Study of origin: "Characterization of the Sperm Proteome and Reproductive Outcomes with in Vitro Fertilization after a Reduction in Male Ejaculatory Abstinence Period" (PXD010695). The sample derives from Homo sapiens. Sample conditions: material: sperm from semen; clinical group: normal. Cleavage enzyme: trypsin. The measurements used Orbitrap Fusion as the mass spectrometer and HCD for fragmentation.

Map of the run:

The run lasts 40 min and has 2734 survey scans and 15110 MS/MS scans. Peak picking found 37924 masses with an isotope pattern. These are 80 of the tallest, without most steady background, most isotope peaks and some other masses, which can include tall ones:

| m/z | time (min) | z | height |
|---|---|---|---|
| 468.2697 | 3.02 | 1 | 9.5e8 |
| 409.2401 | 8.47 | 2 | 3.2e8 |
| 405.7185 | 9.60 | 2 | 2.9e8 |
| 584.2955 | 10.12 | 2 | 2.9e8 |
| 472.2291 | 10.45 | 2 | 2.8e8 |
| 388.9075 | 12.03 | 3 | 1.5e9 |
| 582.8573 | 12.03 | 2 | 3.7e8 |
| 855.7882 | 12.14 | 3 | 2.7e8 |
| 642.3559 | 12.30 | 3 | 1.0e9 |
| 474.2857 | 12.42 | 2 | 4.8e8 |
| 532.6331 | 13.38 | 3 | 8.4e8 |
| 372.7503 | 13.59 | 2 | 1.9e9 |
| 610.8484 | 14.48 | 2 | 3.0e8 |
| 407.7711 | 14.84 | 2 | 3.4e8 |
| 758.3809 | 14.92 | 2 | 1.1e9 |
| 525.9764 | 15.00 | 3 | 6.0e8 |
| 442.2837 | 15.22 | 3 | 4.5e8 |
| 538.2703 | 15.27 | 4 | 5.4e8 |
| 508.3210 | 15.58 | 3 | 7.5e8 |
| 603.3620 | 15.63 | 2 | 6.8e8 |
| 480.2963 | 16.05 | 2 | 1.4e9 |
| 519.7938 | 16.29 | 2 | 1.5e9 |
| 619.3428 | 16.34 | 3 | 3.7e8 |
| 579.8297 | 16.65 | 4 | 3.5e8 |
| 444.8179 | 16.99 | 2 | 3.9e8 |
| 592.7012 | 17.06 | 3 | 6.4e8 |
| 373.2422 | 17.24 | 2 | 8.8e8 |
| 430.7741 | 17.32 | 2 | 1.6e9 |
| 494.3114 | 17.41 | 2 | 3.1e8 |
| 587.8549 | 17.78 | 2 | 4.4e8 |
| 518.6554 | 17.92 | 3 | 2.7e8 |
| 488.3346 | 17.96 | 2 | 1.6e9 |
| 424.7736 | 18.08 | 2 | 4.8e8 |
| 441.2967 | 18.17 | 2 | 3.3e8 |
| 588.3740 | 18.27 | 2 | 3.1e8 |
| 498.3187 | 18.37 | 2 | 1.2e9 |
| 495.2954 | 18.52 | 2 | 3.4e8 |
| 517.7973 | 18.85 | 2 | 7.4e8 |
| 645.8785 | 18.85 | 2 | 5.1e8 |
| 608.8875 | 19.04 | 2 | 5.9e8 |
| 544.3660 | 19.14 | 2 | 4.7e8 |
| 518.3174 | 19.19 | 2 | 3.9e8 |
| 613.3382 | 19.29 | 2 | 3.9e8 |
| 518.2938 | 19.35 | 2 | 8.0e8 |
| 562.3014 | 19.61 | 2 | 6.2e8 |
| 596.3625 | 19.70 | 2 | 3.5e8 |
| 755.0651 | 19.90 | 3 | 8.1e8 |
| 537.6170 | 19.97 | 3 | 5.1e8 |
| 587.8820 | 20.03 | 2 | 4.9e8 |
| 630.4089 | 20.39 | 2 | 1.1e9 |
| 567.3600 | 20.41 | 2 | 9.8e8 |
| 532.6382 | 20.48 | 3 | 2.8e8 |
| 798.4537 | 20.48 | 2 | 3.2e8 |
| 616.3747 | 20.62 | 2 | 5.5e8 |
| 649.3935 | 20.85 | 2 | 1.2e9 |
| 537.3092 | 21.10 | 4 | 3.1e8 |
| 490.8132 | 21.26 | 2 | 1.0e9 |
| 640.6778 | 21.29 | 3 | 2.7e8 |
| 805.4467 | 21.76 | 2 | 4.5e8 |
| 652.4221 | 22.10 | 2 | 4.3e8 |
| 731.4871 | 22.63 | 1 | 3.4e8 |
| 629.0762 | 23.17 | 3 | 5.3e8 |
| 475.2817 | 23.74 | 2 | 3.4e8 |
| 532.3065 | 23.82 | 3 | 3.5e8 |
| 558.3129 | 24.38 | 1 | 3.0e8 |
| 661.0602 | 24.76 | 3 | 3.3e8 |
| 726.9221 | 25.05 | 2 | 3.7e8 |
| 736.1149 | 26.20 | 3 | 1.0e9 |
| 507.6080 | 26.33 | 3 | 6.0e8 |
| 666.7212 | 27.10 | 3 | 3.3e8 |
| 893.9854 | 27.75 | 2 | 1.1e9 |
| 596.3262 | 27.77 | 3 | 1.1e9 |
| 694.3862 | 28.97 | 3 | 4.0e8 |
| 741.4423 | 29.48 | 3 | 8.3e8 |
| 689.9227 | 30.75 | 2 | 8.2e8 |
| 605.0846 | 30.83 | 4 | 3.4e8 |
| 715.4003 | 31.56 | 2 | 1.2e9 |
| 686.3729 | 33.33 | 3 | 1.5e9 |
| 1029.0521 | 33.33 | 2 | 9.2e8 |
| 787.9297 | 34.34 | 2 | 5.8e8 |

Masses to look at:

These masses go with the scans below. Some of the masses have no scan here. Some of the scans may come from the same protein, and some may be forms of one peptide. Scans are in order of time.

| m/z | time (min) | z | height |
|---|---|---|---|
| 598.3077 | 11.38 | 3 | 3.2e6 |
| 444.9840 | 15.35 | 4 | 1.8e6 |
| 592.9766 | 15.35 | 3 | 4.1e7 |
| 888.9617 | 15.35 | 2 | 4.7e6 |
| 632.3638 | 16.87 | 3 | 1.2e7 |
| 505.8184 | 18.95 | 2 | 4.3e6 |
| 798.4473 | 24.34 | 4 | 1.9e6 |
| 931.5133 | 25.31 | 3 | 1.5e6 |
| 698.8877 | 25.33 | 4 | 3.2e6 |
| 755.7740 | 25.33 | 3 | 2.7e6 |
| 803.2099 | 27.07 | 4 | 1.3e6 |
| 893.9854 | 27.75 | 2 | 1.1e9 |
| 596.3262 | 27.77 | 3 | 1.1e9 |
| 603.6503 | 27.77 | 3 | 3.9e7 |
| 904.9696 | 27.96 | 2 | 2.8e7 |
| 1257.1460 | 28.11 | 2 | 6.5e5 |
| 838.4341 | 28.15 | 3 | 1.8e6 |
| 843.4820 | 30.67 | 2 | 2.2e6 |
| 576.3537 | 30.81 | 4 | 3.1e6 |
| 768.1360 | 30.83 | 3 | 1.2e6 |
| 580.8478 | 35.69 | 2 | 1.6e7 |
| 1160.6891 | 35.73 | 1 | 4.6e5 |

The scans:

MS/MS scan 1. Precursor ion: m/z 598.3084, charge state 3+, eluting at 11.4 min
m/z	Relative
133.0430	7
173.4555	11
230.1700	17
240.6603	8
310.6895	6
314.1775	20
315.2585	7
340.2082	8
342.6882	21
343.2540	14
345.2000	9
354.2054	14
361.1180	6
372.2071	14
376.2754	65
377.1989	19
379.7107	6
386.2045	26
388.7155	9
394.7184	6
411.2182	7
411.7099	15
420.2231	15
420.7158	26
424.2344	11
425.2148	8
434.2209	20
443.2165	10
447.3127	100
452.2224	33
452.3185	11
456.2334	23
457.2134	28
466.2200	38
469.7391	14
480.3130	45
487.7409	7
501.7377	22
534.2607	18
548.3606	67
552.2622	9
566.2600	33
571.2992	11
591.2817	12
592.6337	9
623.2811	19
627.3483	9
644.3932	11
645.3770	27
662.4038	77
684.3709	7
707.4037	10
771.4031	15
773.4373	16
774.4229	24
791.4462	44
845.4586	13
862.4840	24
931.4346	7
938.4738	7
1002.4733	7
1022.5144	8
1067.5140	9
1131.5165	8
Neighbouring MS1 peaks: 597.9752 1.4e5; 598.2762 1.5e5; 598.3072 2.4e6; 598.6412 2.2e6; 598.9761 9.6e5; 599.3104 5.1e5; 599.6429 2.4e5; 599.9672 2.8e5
What each peak is:
mz,ion
447.3127,y2
662.4038,y4
548.3606,y3
376.2754,y1
480.3130,b2
791.4462,y5
466.2200,b6²⁺
566.2600,b8²⁺
457.2134,b6-H2O²⁺
645.3770,y4-NH3
386.2045,b5²⁺
862.4840,y6
774.4229,y5-NH3
501.7377,b7²⁺
342.6882,b4²⁺
314.1775,b3²⁺
377.1989,b5-H2O²⁺
623.2811,b9²⁺
230.1700,cleaved tag
773.4373,y5-H2O
771.4031,b5
343.2540,b1
845.4586,y6-NH3
452.3185,a2
644.3932,y4-H2O
707.4037,b5-CH4SO
592.6337,precursor-NH3³⁺
1067.5140,b8-CH4SO
627.3483,b3
1131.5165,b8
240.6603,b2²⁺
1022.5144,y7
133.0430,imm(C(cam))
938.4738,b7-CH4SO
931.4346,b6
315.2585,a1
1002.4733,b7
684.3709,b4
361.1180,C(cam)AE internal
Sequence: (tmt)-IHM(ox)GSC(cam)AENTAK(tmt) [0.99]
From: Acetyl-CoA acetyltransferase, mitochondrial (ACAT1, P24752)

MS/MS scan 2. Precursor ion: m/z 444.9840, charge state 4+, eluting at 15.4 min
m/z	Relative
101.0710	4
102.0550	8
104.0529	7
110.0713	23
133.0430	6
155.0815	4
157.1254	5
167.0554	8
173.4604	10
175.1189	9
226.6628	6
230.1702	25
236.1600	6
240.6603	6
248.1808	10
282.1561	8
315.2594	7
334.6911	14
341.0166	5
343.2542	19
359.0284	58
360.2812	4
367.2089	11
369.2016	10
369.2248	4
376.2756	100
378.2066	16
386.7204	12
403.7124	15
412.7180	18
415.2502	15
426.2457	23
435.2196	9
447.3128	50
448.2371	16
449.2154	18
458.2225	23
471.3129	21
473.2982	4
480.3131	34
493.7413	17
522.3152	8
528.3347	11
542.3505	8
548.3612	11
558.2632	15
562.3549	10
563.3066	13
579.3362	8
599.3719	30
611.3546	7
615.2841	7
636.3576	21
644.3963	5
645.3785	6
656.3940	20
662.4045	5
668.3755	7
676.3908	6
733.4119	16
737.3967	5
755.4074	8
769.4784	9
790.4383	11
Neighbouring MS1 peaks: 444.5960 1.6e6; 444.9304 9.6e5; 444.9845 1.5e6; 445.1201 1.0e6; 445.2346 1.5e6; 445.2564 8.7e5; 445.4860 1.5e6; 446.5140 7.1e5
Relative to scan 1, this peptide measures about 16.00 Da lighter. Shared peaks include scan 1's b1, b2, b2²⁺, y1, y2, y3 and y4. Shifted by that mass, divided by the ion's charge: scan 1's b3 to 611.3546, b4 to 668.3755, b4²⁺ to 334.6911, b5 to 755.4074, b5²⁺ to 378.2066.
What each peak is:
mz,ion
376.2756,y1
447.3128,y2
480.3131,b2
230.1702,cleaved tag
458.2225,b6²⁺
110.0713,imm(H)
343.2542,b1
449.2154,b6-H2O²⁺
493.7413,b7²⁺
378.2066,b5²⁺
558.2632,b8²⁺
334.6911,b4²⁺
548.3612,y3
369.2016,b5-H2O²⁺
755.4074,b5
102.0550,imm(E)
611.3546,b3
315.2594,a1
668.3755,b4
615.2841,b9²⁺
104.0529,imm(M)
133.0430,imm(C(cam))
240.6603,b2²⁺
645.3785,y4-NH3
662.4045,y4
737.3967,b5-H2O
644.3963,y4-H2O
Sequence: (tmt)-IHMGSC(cam)AENTAK(tmt) [0.99]
From: Acetyl-CoA acetyltransferase, mitochondrial (ACAT1, P24752)
Probably co-isolated: (tmt)-IQAGPGGPHLR (3+, m/z 444.60): y1 175.1189, b2 471.3129, y4 522.3152, b3 542.3505, y5 579.3362, b4 599.3719, y6 636.3576, y7 733.4119

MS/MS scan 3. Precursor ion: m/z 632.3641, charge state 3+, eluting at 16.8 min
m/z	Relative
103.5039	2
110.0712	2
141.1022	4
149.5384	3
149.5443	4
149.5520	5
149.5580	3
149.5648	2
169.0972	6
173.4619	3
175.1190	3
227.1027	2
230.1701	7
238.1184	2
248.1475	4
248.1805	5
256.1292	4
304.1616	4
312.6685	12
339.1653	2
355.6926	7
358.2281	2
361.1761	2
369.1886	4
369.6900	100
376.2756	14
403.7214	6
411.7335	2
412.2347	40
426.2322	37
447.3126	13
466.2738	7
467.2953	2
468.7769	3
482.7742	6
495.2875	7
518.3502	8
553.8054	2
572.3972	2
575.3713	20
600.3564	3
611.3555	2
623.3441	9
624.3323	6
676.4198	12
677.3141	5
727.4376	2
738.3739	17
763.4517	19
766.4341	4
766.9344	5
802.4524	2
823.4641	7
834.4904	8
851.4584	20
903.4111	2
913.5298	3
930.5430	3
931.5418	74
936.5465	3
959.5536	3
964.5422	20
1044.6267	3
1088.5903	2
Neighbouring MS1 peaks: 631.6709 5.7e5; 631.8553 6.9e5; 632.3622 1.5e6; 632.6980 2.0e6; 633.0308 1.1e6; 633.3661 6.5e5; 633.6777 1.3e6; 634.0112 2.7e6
What each peak is:
mz,ion
369.6900,b5²⁺
931.5418,y8
426.2322,b6²⁺
964.5422,b7
851.4584,b6
575.3713,y4
763.4517,y6
738.3739,b5
376.2756,y1
447.3126,y2
312.6685,b4²⁺
676.4198,y5
834.4904,y7
518.3502,y3
466.2738,y8²⁺
495.2875,b3
230.1701,cleaved tag
823.4641,a6
624.3323,b4
169.0972,PA internal
482.7742,b7²⁺
141.1022,PA-CO internal
248.1475,b3²⁺
256.1292,PAS internal
913.5298,y8-H2O
936.5465,a7
1044.6267,y9
358.2281,b2
238.1184,PAS-H2O internal
110.0712,imm(H)
467.2953,a3
361.1761,b5-NH3²⁺
Sequence: (tmt)-GAHQ(deam)NIIPASTGAAK(tmt) [0.65] / (tmt)-GAHQN(deam)IIPASTGAAK(tmt) [0.35]
From: Glyceraldehyde-3-phosphate dehydrogenase, testis-specific (GAPDHS, O14556)

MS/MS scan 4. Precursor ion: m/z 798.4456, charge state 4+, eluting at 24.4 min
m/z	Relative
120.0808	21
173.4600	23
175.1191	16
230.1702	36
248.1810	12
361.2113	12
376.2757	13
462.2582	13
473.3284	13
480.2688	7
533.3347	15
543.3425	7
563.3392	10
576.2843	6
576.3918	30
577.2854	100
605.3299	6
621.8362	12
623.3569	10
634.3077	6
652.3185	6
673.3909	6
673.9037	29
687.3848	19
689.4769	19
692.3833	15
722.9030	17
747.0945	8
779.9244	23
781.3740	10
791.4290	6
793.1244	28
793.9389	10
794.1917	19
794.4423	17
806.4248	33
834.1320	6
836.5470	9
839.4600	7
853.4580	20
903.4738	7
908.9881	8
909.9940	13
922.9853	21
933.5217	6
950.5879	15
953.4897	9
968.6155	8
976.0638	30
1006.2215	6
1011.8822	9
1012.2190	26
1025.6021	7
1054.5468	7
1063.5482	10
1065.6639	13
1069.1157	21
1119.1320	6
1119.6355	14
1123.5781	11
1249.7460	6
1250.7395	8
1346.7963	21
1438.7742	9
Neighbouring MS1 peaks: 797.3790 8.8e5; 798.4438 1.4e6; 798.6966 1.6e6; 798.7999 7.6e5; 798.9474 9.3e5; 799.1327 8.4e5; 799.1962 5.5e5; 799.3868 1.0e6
What each peak is:
mz,ion
230.1702,cleaved tag
806.4248,b5
976.0638,y13²⁺
673.9037,y10²⁺
922.9853,b12²⁺
1346.7963,y10
1069.1157,y15²⁺
120.0808,imm(F)
794.1917,precursor-NH3⁴⁺
794.4423,precursor-NH3⁴⁺+i
175.1191,y1
692.3833,b4
533.3347,y7²⁺
1119.6355,y16²⁺
1065.6639,y7
793.9389,precursor-H2O⁴⁺
1063.5482,b15²⁺
563.3392,b3
953.4897,b6
968.6155,y6
1250.7395,y9+i
1025.6021,y14²⁺
1054.5468,b7
1249.7460,y9
1006.2215,b21³⁺
605.3299,SC(cam)K(tmt) internal
933.5217,y21³⁺
Sequence: (tmt)-YGIENFTSVSC(cam)K(tmt)PPSPPPK(tmt)IER [0.99]
From: EF-hand domain-containing family member C2 (EFHC2, Q5JST6)

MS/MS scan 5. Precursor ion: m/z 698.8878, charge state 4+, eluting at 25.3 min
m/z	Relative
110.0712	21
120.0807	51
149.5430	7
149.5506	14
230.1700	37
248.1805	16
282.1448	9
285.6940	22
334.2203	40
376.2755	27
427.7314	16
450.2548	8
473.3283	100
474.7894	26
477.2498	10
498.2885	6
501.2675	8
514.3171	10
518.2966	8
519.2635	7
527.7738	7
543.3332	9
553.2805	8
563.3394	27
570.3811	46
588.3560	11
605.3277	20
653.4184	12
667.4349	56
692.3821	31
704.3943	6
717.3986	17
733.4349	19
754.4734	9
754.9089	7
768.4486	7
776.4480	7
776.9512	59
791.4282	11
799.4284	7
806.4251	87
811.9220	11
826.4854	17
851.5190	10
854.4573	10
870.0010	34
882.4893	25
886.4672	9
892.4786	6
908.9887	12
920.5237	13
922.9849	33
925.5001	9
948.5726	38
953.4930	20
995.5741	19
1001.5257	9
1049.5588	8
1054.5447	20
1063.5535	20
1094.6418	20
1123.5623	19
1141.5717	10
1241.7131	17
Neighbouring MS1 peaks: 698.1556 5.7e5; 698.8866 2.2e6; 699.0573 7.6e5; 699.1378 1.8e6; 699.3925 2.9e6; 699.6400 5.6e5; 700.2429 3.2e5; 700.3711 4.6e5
Compared with scan 4, this peptide measures about 398.23 Da lighter. Recurring here: scan 4's b3, b4, b5, b6, b7, b12²⁺ and b15²⁺. Shifted by that mass, divided by the ion's charge: scan 4's y6 to 570.3811 (y3 here), y7 to 667.4349 (y4 here), y7²⁺ to 334.2203 (y4²⁺ here), y9 to 851.5190 (y6 here), y10 to 948.5726 (y7 here).
What each peak is:
mz,ion
473.3283,y2
806.4251,b5
776.9512,y10²⁺
667.4349,y4
120.0807,imm(F)
570.3811,y3
334.2203,y4²⁺
948.5726,y7
230.1700,cleaved tag
870.0010,y12²⁺
922.9849,b12²⁺
692.3821,b4
563.3394,b3
376.2755,y1
474.7894,y7²⁺
285.6940,y3²⁺
953.4930,b6
605.3277,SC(cam)K(tmt) internal
1063.5535,b15²⁺
1054.5447,b7
1123.5623,b8-H2O
733.4349,y9²⁺
826.4854,y11²⁺
920.5237,y13²⁺
653.4184,y8²⁺
1141.5717,b8
851.5190,y6
754.4734,y5
925.5001,a6
282.1448,PPS internal
518.2966,C(cam)K(tmt) internal
450.2548,b2
704.3943,VSC(cam)K(tmt) internal
Sequence: (tmt)-YGIENFTSVSC(cam)K(tmt)PPSPPPK(tmt) [0.99]
From: EF-hand domain-containing family member C2 (EFHC2, Q5JST6)

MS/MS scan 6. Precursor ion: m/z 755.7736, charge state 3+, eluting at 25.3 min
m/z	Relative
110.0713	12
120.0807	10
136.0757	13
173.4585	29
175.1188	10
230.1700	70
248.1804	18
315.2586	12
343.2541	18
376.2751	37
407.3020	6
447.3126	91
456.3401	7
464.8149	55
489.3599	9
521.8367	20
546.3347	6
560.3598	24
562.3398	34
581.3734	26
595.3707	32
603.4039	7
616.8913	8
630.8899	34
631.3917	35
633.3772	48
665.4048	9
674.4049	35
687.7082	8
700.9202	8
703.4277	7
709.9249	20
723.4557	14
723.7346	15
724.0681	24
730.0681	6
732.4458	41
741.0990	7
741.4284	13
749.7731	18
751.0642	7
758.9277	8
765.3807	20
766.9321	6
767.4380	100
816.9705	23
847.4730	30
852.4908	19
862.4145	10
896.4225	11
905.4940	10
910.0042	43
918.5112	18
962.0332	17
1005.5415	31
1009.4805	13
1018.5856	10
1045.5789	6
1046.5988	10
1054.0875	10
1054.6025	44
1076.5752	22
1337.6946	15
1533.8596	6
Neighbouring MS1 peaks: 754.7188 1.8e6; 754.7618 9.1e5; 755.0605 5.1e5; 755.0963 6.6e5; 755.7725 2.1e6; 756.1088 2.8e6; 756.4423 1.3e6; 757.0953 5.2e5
What each peak is:
mz,ion
767.4380,b10²⁺
447.3126,y2
230.1700,cleaved tag
464.8149,b4²⁺
633.3772,y4
910.0042,b13²⁺
732.4458,y5
376.2751,y1
674.4049,b8²⁺
631.3917,b7²⁺+i
630.8899,b7²⁺
562.3398,y3
595.3707,b6²⁺
1005.5415,y8
847.4730,y6
816.9705,b11²⁺
1076.5752,y9
709.9249,b9²⁺
521.8367,b5²⁺
852.4908,b12²⁺
343.2541,b1
749.7731,precursor-H2O³⁺
918.5112,y7
962.0332,y14²⁺
1337.6946,y11
315.2586,a1
905.4940,y13²⁺
120.0807,imm(F)
665.4048,b8-H2O²⁺
700.9202,b9-H2O²⁺
758.9277,b10-NH3²⁺
456.3401,b2
1533.8596,b10
407.3020,b3²⁺
Sequence: (tmt)-ILK(tmt)DNFASADVADAK(tmt) [0.99]
From: Ankyrin repeat and MYND domain-containing protein 1 (ANKMY1, Q9P2S6)

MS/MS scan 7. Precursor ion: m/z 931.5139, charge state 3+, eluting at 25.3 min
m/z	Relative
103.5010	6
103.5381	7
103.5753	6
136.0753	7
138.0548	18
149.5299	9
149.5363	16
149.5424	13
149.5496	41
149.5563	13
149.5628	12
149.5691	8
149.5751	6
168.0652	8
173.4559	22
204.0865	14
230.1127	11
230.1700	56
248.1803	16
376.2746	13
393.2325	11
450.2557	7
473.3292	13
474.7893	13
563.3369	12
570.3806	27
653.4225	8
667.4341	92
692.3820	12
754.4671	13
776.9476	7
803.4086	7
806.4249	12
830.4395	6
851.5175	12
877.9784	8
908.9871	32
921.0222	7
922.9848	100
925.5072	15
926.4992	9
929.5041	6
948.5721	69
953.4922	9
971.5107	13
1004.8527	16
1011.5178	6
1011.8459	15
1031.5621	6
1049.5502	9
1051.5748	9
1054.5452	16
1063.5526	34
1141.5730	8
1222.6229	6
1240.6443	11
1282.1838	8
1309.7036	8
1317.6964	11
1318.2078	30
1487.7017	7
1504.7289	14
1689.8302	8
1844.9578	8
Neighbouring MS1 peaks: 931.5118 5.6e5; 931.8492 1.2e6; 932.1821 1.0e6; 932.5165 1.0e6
The same neutral mass as scan 5, in a different charge state and at about the same time. Shared peaks include that scan's y3, y4, y5, y6, y7, y7²⁺, y8²⁺ and y10²⁺.
What each peak is:
mz,ion
922.9848,b12²⁺
667.4341,y4
948.5721,y7
230.1700,cleaved tag
1063.5526,b15²⁺
570.3806,y3
1054.5452,b7
925.5072,precursor-H2O³⁺
754.4671,y5
474.7893,y7²⁺
376.2746,y1
473.3292,y2
971.5107,b13²⁺
563.3369,b3
851.5175,y6
806.4249,b5
692.3820,b4
393.2325,b1
1240.6443,b9
953.4922,b6
1844.9578,b12
653.4225,y8²⁺
1141.5730,b8
776.9476,y10²⁺
136.0753,imm(Y)
450.2557,b2
1487.7017,b11
1222.6229,b9-H2O
1011.5178,b14-NH3²⁺
Sequence: (tmt)-YGIENFTSVSC(cam)K(tmt)PPSPPPK(tmt) [0.99]
From: EF-hand domain-containing family member C2 (EFHC2, Q5JST6)

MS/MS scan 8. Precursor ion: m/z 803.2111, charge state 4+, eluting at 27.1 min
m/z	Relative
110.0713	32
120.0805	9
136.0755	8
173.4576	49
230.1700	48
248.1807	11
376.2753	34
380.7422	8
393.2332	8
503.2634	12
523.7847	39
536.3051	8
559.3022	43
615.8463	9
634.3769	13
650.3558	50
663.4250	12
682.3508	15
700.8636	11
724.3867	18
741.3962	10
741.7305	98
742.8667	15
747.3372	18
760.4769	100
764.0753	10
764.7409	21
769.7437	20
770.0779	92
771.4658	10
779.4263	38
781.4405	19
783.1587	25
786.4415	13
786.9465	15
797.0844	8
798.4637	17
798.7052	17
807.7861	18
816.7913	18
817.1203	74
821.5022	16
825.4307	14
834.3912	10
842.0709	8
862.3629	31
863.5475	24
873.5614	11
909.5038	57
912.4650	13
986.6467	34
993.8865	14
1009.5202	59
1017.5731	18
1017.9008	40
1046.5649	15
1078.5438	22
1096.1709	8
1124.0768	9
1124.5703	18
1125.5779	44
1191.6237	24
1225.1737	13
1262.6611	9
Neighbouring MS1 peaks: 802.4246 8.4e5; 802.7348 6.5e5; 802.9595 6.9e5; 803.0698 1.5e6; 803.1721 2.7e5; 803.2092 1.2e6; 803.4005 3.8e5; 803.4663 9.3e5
What each peak is:
mz,ion
760.4769,y5
741.7305,b14³⁺
817.1203,b16³⁺
230.1700,cleaved tag
779.4263,b15³⁺
376.2753,y1
986.6467,y7
862.3629,b6
783.1587,y15³⁺
863.5475,y12²⁺
747.3372,b5
798.7052,precursor-NH3⁴⁺
798.4637,precursor-H2O⁴⁺
821.5022,y16³⁺
1225.1737,b16²⁺
663.4250,y4
503.2634,b3
873.5614,y6
380.7422,y5²⁺
136.0755,imm(Y)
Sequence: (tmt)-ASDEDDTYK(tmt)PGK(tmt)LDLLPSSLK(tmt) as its M+1 isotope [0.90]
From: Ankyrin repeat and MYND domain-containing protein 1 (ANKMY1, Q9P2S6)

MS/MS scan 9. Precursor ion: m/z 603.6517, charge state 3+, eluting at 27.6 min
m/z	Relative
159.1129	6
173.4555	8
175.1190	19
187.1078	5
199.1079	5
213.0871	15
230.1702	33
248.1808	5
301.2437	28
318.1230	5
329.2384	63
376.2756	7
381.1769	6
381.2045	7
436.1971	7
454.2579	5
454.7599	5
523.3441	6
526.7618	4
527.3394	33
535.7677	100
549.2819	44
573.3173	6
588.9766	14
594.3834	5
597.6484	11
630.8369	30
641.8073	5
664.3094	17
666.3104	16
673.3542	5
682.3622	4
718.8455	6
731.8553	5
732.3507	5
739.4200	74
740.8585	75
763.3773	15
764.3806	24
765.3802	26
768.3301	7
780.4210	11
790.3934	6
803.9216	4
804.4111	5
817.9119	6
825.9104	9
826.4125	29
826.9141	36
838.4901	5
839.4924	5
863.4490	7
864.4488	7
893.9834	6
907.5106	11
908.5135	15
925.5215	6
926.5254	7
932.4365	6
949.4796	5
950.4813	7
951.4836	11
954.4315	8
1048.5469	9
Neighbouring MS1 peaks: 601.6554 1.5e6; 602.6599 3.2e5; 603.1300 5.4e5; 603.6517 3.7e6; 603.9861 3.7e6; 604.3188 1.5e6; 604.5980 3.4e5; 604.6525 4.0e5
What each peak is: -
Sequence: no confident match

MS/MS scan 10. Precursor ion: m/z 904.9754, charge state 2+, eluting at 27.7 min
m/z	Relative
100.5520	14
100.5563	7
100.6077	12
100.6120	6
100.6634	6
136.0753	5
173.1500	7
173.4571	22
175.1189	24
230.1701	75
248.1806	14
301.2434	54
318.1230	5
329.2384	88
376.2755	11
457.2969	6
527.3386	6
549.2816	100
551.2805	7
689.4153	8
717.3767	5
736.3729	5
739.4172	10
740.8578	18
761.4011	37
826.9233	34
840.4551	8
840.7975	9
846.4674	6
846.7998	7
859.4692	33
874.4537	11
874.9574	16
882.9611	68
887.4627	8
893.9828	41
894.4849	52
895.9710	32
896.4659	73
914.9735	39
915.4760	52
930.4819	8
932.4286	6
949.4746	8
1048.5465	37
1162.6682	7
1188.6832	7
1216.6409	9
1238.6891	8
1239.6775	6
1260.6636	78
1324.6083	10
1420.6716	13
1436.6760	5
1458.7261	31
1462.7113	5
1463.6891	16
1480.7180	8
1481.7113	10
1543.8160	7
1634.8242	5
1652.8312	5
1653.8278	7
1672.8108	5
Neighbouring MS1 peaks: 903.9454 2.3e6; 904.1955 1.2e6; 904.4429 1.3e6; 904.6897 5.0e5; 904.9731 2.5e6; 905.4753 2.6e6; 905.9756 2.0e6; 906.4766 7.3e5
What each peak is:
mz,ion
549.2816,y4
329.2384,b1
1260.6636,b10
230.1701,cleaved tag
896.4659,precursor-NH3²⁺
301.2434,a1
761.4011,b5
1048.5465,y9
895.9710,precursor-H2O²⁺
175.1189,y1
740.8578,y13²⁺
1463.6891,y13-NH3
1481.7113,y13+i
1480.7180,y13
949.4746,y8
527.3386,b3
318.1230,y2-NH3
1634.8242,b13
Sequence: (tmt)-VPTPDVSVVDLTC(cam)R with a sodium ion in place of a proton (+21.982 Da); the site is not settled [0.40]
From: Glyceraldehyde-3-phosphate dehydrogenase, testis-specific (GAPDHS, O14556), if the peptide is right

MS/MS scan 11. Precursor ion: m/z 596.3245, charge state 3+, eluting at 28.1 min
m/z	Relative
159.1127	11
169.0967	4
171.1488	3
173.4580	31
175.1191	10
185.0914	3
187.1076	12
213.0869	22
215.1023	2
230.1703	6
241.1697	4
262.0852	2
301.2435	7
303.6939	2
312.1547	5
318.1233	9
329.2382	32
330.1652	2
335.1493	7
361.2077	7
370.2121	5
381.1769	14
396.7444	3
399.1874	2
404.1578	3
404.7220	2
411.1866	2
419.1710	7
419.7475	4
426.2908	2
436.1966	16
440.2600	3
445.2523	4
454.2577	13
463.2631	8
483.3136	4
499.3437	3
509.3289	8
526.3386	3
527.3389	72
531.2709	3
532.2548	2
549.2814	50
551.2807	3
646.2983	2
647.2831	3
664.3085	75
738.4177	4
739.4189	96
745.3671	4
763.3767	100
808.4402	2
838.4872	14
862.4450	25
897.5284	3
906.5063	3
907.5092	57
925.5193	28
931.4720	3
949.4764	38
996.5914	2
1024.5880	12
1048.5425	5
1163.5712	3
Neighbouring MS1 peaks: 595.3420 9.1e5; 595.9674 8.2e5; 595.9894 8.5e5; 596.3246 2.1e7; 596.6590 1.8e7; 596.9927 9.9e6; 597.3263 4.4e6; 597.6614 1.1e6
What each peak is:
mz,ion
763.3767,y6
739.4189,b5
664.3085,y5
527.3389,b3
907.5092,b7-H2O
549.2814,y4
949.4764,y8
329.2382,b1
925.5193,b7
862.4450,y7
213.0869,PD internal
436.1966,y3
838.4872,b6
187.1076,VS internal
1024.5880,b8
159.1127,VS-CO internal
175.1191,y1
318.1233,y2-NH3
509.3289,b3-H2O
301.2435,a1
419.1710,y3-NH3
335.1493,y2
230.1703,cleaved tag
1048.5425,y9
312.1547,PDV internal
169.0967,VS-H2O internal
745.3671,y6-H2O
499.3437,a3
1163.5712,y10
185.0914,PD-CO internal
897.5284,a7
647.2831,y5-NH3
931.4720,y8-H2O
531.2709,y4-H2O
996.5914,a8
399.1874,PDVS internal
426.2908,b2
646.2983,y5-H2O
411.1866,PTPD internal
330.1652,DLT internal
215.1023,DV internal
262.0852,TC(cam) internal
532.2548,y4-NH3
Sequence: (tmt)-VPTPDVSVVDLTC(cam)R [0.99]
From: Glyceraldehyde-3-phosphate dehydrogenase, testis-specific (GAPDHS, O14556)

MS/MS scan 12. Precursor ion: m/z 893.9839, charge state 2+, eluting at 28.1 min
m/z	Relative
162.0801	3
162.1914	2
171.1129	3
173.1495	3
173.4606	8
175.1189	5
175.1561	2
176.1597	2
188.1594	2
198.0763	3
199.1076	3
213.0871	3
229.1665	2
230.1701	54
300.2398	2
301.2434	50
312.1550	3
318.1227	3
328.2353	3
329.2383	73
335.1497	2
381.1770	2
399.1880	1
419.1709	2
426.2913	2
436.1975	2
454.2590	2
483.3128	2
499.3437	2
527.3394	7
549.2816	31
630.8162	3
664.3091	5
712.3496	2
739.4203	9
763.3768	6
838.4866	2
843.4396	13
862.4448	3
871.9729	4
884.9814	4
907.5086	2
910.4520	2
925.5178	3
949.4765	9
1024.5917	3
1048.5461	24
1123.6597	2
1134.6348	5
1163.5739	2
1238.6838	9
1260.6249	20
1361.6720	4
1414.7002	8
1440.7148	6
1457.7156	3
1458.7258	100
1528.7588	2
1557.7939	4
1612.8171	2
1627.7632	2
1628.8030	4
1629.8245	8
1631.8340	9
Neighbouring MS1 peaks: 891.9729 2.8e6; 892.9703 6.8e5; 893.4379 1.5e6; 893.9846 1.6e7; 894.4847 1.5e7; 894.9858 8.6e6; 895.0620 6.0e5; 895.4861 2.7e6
The same neutral mass as scan 11, in a different charge state and at about the same time. Recurring here: scan 11's y3, y4, y5, y6, y7, y8, y9 and y10.
What each peak is:
mz,ion
1458.7258,y13
329.2383,b1
230.1701,cleaved tag
301.2434,a1
549.2816,y4
1048.5461,y9
1260.6249,y11
949.4765,y8
739.4203,b5
1238.6838,b10
527.3394,b3
1440.7148,y13-H2O
763.3768,y6
175.1189,y1
664.3091,y5
884.9814,precursor-H2O²⁺
1361.6720,y12
862.4448,y7
318.1227,y2-NH3
213.0871,PD internal
312.1550,PDV internal
925.5178,b7
630.8162,y11²⁺
1024.5917,b8
171.1129,PT-CO internal
199.1076,PT internal
1163.5739,y10
419.1709,y3-NH3
436.1975,y3
499.3437,a3
838.4866,b6
335.1497,y2
1123.6597,b9
426.2913,b2
907.5086,b7-H2O
399.1880,PDVS internal
Sequence: (tmt)-VPTPDVSVVDLTC(cam)R [0.99]
From: Glyceraldehyde-3-phosphate dehydrogenase, testis-specific (GAPDHS, O14556)

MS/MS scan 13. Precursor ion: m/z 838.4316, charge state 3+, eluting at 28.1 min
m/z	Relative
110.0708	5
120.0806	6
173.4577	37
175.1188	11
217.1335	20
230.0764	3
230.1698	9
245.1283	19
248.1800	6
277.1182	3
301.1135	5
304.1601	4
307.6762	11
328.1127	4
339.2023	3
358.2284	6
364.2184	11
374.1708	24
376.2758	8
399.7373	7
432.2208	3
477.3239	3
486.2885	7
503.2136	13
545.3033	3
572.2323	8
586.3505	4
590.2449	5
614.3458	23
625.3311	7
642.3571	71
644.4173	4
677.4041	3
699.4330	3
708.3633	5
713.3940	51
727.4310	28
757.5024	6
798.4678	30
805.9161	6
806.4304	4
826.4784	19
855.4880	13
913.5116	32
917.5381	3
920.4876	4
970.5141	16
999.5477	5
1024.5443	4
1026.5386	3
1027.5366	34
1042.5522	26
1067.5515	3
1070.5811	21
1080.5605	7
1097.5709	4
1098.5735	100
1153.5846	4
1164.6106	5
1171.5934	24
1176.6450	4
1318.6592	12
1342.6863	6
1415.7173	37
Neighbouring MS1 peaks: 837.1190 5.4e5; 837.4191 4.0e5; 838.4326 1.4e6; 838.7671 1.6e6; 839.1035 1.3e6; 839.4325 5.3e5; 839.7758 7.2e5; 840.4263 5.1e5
What each peak is:
mz,ion
1098.5735,b9
642.3571,y5
713.3940,y6
1415.7173,y12
1027.5366,b8
913.5116,y8
798.4678,b5
727.4310,b4
1042.5522,y9
374.1708,PFE internal
1171.5934,y10
614.3458,b3
1070.5811,a9
217.1335,PF-CO internal
245.1283,PF internal
826.4784,y7
970.5141,b7
855.4880,b6
503.2136,PFEE internal
1318.6592,y11
175.1188,y1
230.1698,cleaved tag
486.2885,b2
625.3311,y5-NH3
1080.5605,b9-H2O
358.2284,b1
1342.6863,b11
120.0806,imm(F)
999.5477,a8
590.2449,PFEES internal
301.1135,AGN(deam)G internal
708.3633,y12²⁺
1153.5846,y10-H2O
304.1601,y2
1024.5443,y9-H2O
586.3505,a3
699.4330,a4
277.1182,FE internal
432.2208,y3
545.3033,y4
230.0764,GN(deam)G internal
339.2023,PLQ internal
Sequence: (tmt)-QQQLAGN(deam)GAPFEESLAPLQER [0.99]
From: Signal transducer and activator of transcription 6 (STAT6, P42226)

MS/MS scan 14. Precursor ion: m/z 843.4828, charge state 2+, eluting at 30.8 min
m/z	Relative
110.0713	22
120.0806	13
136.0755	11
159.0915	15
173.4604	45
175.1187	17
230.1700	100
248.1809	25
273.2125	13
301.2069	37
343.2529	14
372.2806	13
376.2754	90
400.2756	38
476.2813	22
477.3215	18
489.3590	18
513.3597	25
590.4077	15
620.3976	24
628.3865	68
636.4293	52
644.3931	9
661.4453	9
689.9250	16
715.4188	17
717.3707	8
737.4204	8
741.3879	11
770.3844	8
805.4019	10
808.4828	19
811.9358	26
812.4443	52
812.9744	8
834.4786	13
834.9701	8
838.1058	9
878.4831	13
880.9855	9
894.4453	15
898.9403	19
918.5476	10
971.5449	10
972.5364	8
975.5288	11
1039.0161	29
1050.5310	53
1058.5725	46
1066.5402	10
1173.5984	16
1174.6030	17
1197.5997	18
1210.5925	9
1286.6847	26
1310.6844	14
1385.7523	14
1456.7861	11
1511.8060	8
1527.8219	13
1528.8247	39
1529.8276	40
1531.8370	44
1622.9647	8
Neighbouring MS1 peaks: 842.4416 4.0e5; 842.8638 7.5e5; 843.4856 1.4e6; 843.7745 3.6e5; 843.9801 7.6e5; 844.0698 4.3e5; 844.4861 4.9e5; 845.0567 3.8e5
What each peak is:
mz,ion
230.1700,cleaved tag
376.2754,y1
628.3865,b4
1050.5310,b8
636.4293,y3
1058.5725,y7
400.2756,b2
301.2069,b1
1286.6847,y9
513.3597,b3
808.4828,y5
1197.5997,b9
489.3590,y2
1174.6030,y8+i
715.4188,b5
1173.5984,y8
1310.6844,b10
1385.7523,y10
878.4831,b6
273.2125,a1
834.4786,precursor-H2O²⁺
120.0806,imm(F)
372.2806,a2
136.0755,imm(Y)
971.5449,y6
834.9701,precursor-NH3²⁺
Sequence: (tmt)-AVLN(deam)SYGDFIK(tmt) [0.99]
From: EF-hand domain-containing family member C2 (EFHC2, Q5JST6)

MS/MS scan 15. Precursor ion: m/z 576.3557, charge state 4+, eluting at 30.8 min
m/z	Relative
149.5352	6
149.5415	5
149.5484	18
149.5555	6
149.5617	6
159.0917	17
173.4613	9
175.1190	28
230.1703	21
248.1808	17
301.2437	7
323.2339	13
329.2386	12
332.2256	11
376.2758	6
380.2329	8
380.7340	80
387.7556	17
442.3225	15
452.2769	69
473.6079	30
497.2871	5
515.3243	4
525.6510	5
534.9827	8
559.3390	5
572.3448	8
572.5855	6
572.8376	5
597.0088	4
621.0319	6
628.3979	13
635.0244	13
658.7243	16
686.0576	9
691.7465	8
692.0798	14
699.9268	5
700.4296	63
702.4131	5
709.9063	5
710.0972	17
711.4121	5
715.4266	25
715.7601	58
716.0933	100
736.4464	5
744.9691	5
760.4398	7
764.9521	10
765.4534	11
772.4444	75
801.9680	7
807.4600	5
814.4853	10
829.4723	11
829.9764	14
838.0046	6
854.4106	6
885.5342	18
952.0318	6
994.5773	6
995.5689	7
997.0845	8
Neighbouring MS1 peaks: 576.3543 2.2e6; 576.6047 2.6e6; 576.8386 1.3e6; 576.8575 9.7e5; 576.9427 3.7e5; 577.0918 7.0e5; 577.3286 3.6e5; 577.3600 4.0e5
What each peak is:
mz,ion
452.2769,y5²⁺
700.4296,b7²⁺
175.1190,y1
230.1703,cleaved tag
885.5342,y5-H2O
710.0972,b11³⁺
387.7556,y4²⁺
159.0917,imm(W)
658.7243,y11³⁺
442.3225,b2
829.9764,b9²⁺+i
628.3979,b3
323.2339,y3²⁺
329.2386,b1
765.4534,b8²⁺+i
829.4723,b9²⁺
764.9521,b8²⁺
814.4853,b4
301.2437,a1
621.0319,y10³⁺
838.0046,y9²⁺
736.4464,y8-NH3²⁺
Sequence: (tmt)-VIWWLK(tmt)DEEIK(tmt)R [0.99]
From: Isoform 7 of Septin-4 (SEPTIN4, O43236-7)

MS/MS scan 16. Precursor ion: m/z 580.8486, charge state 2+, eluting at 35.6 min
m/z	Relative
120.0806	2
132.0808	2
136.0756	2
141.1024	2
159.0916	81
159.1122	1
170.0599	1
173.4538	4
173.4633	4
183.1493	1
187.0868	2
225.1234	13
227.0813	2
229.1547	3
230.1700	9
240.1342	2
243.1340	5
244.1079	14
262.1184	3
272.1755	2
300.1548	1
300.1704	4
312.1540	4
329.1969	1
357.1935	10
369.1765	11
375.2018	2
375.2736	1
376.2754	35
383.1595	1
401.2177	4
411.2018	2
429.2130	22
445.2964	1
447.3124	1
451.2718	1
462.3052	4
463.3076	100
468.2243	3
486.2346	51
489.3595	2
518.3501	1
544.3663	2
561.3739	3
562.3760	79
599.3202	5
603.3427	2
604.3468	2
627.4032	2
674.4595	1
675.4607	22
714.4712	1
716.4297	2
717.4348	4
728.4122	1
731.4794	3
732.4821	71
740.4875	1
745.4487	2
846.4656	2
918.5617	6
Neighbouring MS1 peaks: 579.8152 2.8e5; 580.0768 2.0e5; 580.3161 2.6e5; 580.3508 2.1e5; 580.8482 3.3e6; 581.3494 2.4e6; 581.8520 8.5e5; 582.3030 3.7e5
What each peak is:
mz,ion
463.3076,y2
159.0916,imm(W)
562.3760,y3
732.4821,y5
486.2346,b4
376.2754,y1
429.2130,b3
675.4607,y4
244.1079,WG internal
225.1234,b2-H2O
357.1935,LWG internal
230.1700,cleaved tag
918.5617,y6
243.1340,b2
599.3202,b5
401.2177,a3
300.1704,LW internal
468.2243,b4-H2O
272.1755,LW-CO internal
544.3663,y3-H2O
411.2018,b3-H2O
714.4712,y5-H2O
445.2964,y2-H2O
451.2718,y6-NH3²⁺
Sequence: (ac)-SLWGLVSK(tmt) [0.99]
From: Signal transducer and activator of transcription 6 (STAT6, P42226)

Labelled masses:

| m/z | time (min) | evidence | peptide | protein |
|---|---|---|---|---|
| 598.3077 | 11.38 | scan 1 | (tmt)-IHM(ox)GSC(cam)AENTAK(tmt) | ACAT1 |
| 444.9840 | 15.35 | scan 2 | (tmt)-IHMGSC(cam)AENTAK(tmt) | ACAT1 |
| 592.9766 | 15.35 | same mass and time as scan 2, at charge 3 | (tmt)-IHMGSC(cam)AENTAK(tmt) | ACAT1 |
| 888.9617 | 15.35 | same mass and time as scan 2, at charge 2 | (tmt)-IHMGSC(cam)AENTAK(tmt) | ACAT1 |
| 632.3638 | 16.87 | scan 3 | (tmt)-GAHQ(deam)NIIPASTGAAK(tmt) (site uncertain) | GAPDHS |
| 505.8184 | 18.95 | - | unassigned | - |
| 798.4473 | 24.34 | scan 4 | (tmt)-YGIENFTSVSC(cam)K(tmt)PPSPPPK(tmt)IER | EFHC2 |
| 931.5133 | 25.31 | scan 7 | (tmt)-YGIENFTSVSC(cam)K(tmt)PPSPPPK(tmt) | EFHC2 |
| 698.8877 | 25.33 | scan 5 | (tmt)-YGIENFTSVSC(cam)K(tmt)PPSPPPK(tmt) | EFHC2 |
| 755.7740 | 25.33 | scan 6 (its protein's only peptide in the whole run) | (tmt)-ILK(tmt)DNFASADVADAK(tmt) | ANKMY1 (rests on one peptide) |
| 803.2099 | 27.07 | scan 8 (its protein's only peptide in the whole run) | (tmt)-ASDEDDTYK(tmt)PGK(tmt)LDLLPSSLK(tmt) as its M+1 isotope | ANKMY1 (rests on one peptide) |
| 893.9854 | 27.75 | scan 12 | (tmt)-VPTPDVSVVDLTC(cam)R | GAPDHS |
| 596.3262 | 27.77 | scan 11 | (tmt)-VPTPDVSVVDLTC(cam)R | GAPDHS |
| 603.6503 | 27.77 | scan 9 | unassigned | - |
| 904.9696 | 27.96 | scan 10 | (tmt)-VPTPDVSVVDLTC(cam)R, carrying a sodium ion in place of a proton (+21.982 Da) at an undetermined site (only a guess) | GAPDHS, if the peptide is right |
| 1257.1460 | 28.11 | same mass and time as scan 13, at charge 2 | (tmt)-QQQLAGN(deam)GAPFEESLAPLQER | STAT6 |
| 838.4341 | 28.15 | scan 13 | (tmt)-QQQLAGN(deam)GAPFEESLAPLQER | STAT6 |
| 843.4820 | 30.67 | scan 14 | (tmt)-AVLN(deam)SYGDFIK(tmt) | EFHC2 |
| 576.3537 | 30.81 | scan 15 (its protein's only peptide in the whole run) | (tmt)-VIWWLK(tmt)DEEIK(tmt)R | SEPTIN4 (rests on one peptide) |
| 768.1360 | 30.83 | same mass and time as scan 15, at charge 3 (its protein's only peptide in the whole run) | (tmt)-VIWWLK(tmt)DEEIK(tmt)R | SEPTIN4 (rests on one peptide) |
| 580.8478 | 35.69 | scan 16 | (ac)-SLWGLVSK(tmt) | STAT6 |
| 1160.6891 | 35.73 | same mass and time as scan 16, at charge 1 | (ac)-SLWGLVSK(tmt) | STAT6 |

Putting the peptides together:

- Scans 3, 11 and 12: 2 peptides of Glyceraldehyde-3-phosphate dehydrogenase, testis-specific (GAPDHS, O14556). These scans cover residues 273-287 and 307-320 of its 408 residues. Scan 10 may belong here too.
- Scans 4, 5, 7 and 14: 3 peptides of EF-hand domain-containing family member C2 (EFHC2, Q5JST6). These scans cover residues 302-312 and 368-389 of its 749 residues.
- Scans 6 and 8: 2 peptides of Ankyrin repeat and MYND domain-containing protein 1 (ANKMY1, Q9P2S6). These scans cover residues 278-292 and 615-635 of its 941 residues.
- Scans 13 and 16: 2 peptides of Signal transducer and activator of transcription 6 (STAT6, P42226). These scans cover residues 2-9 and 207-227 of its 847 residues.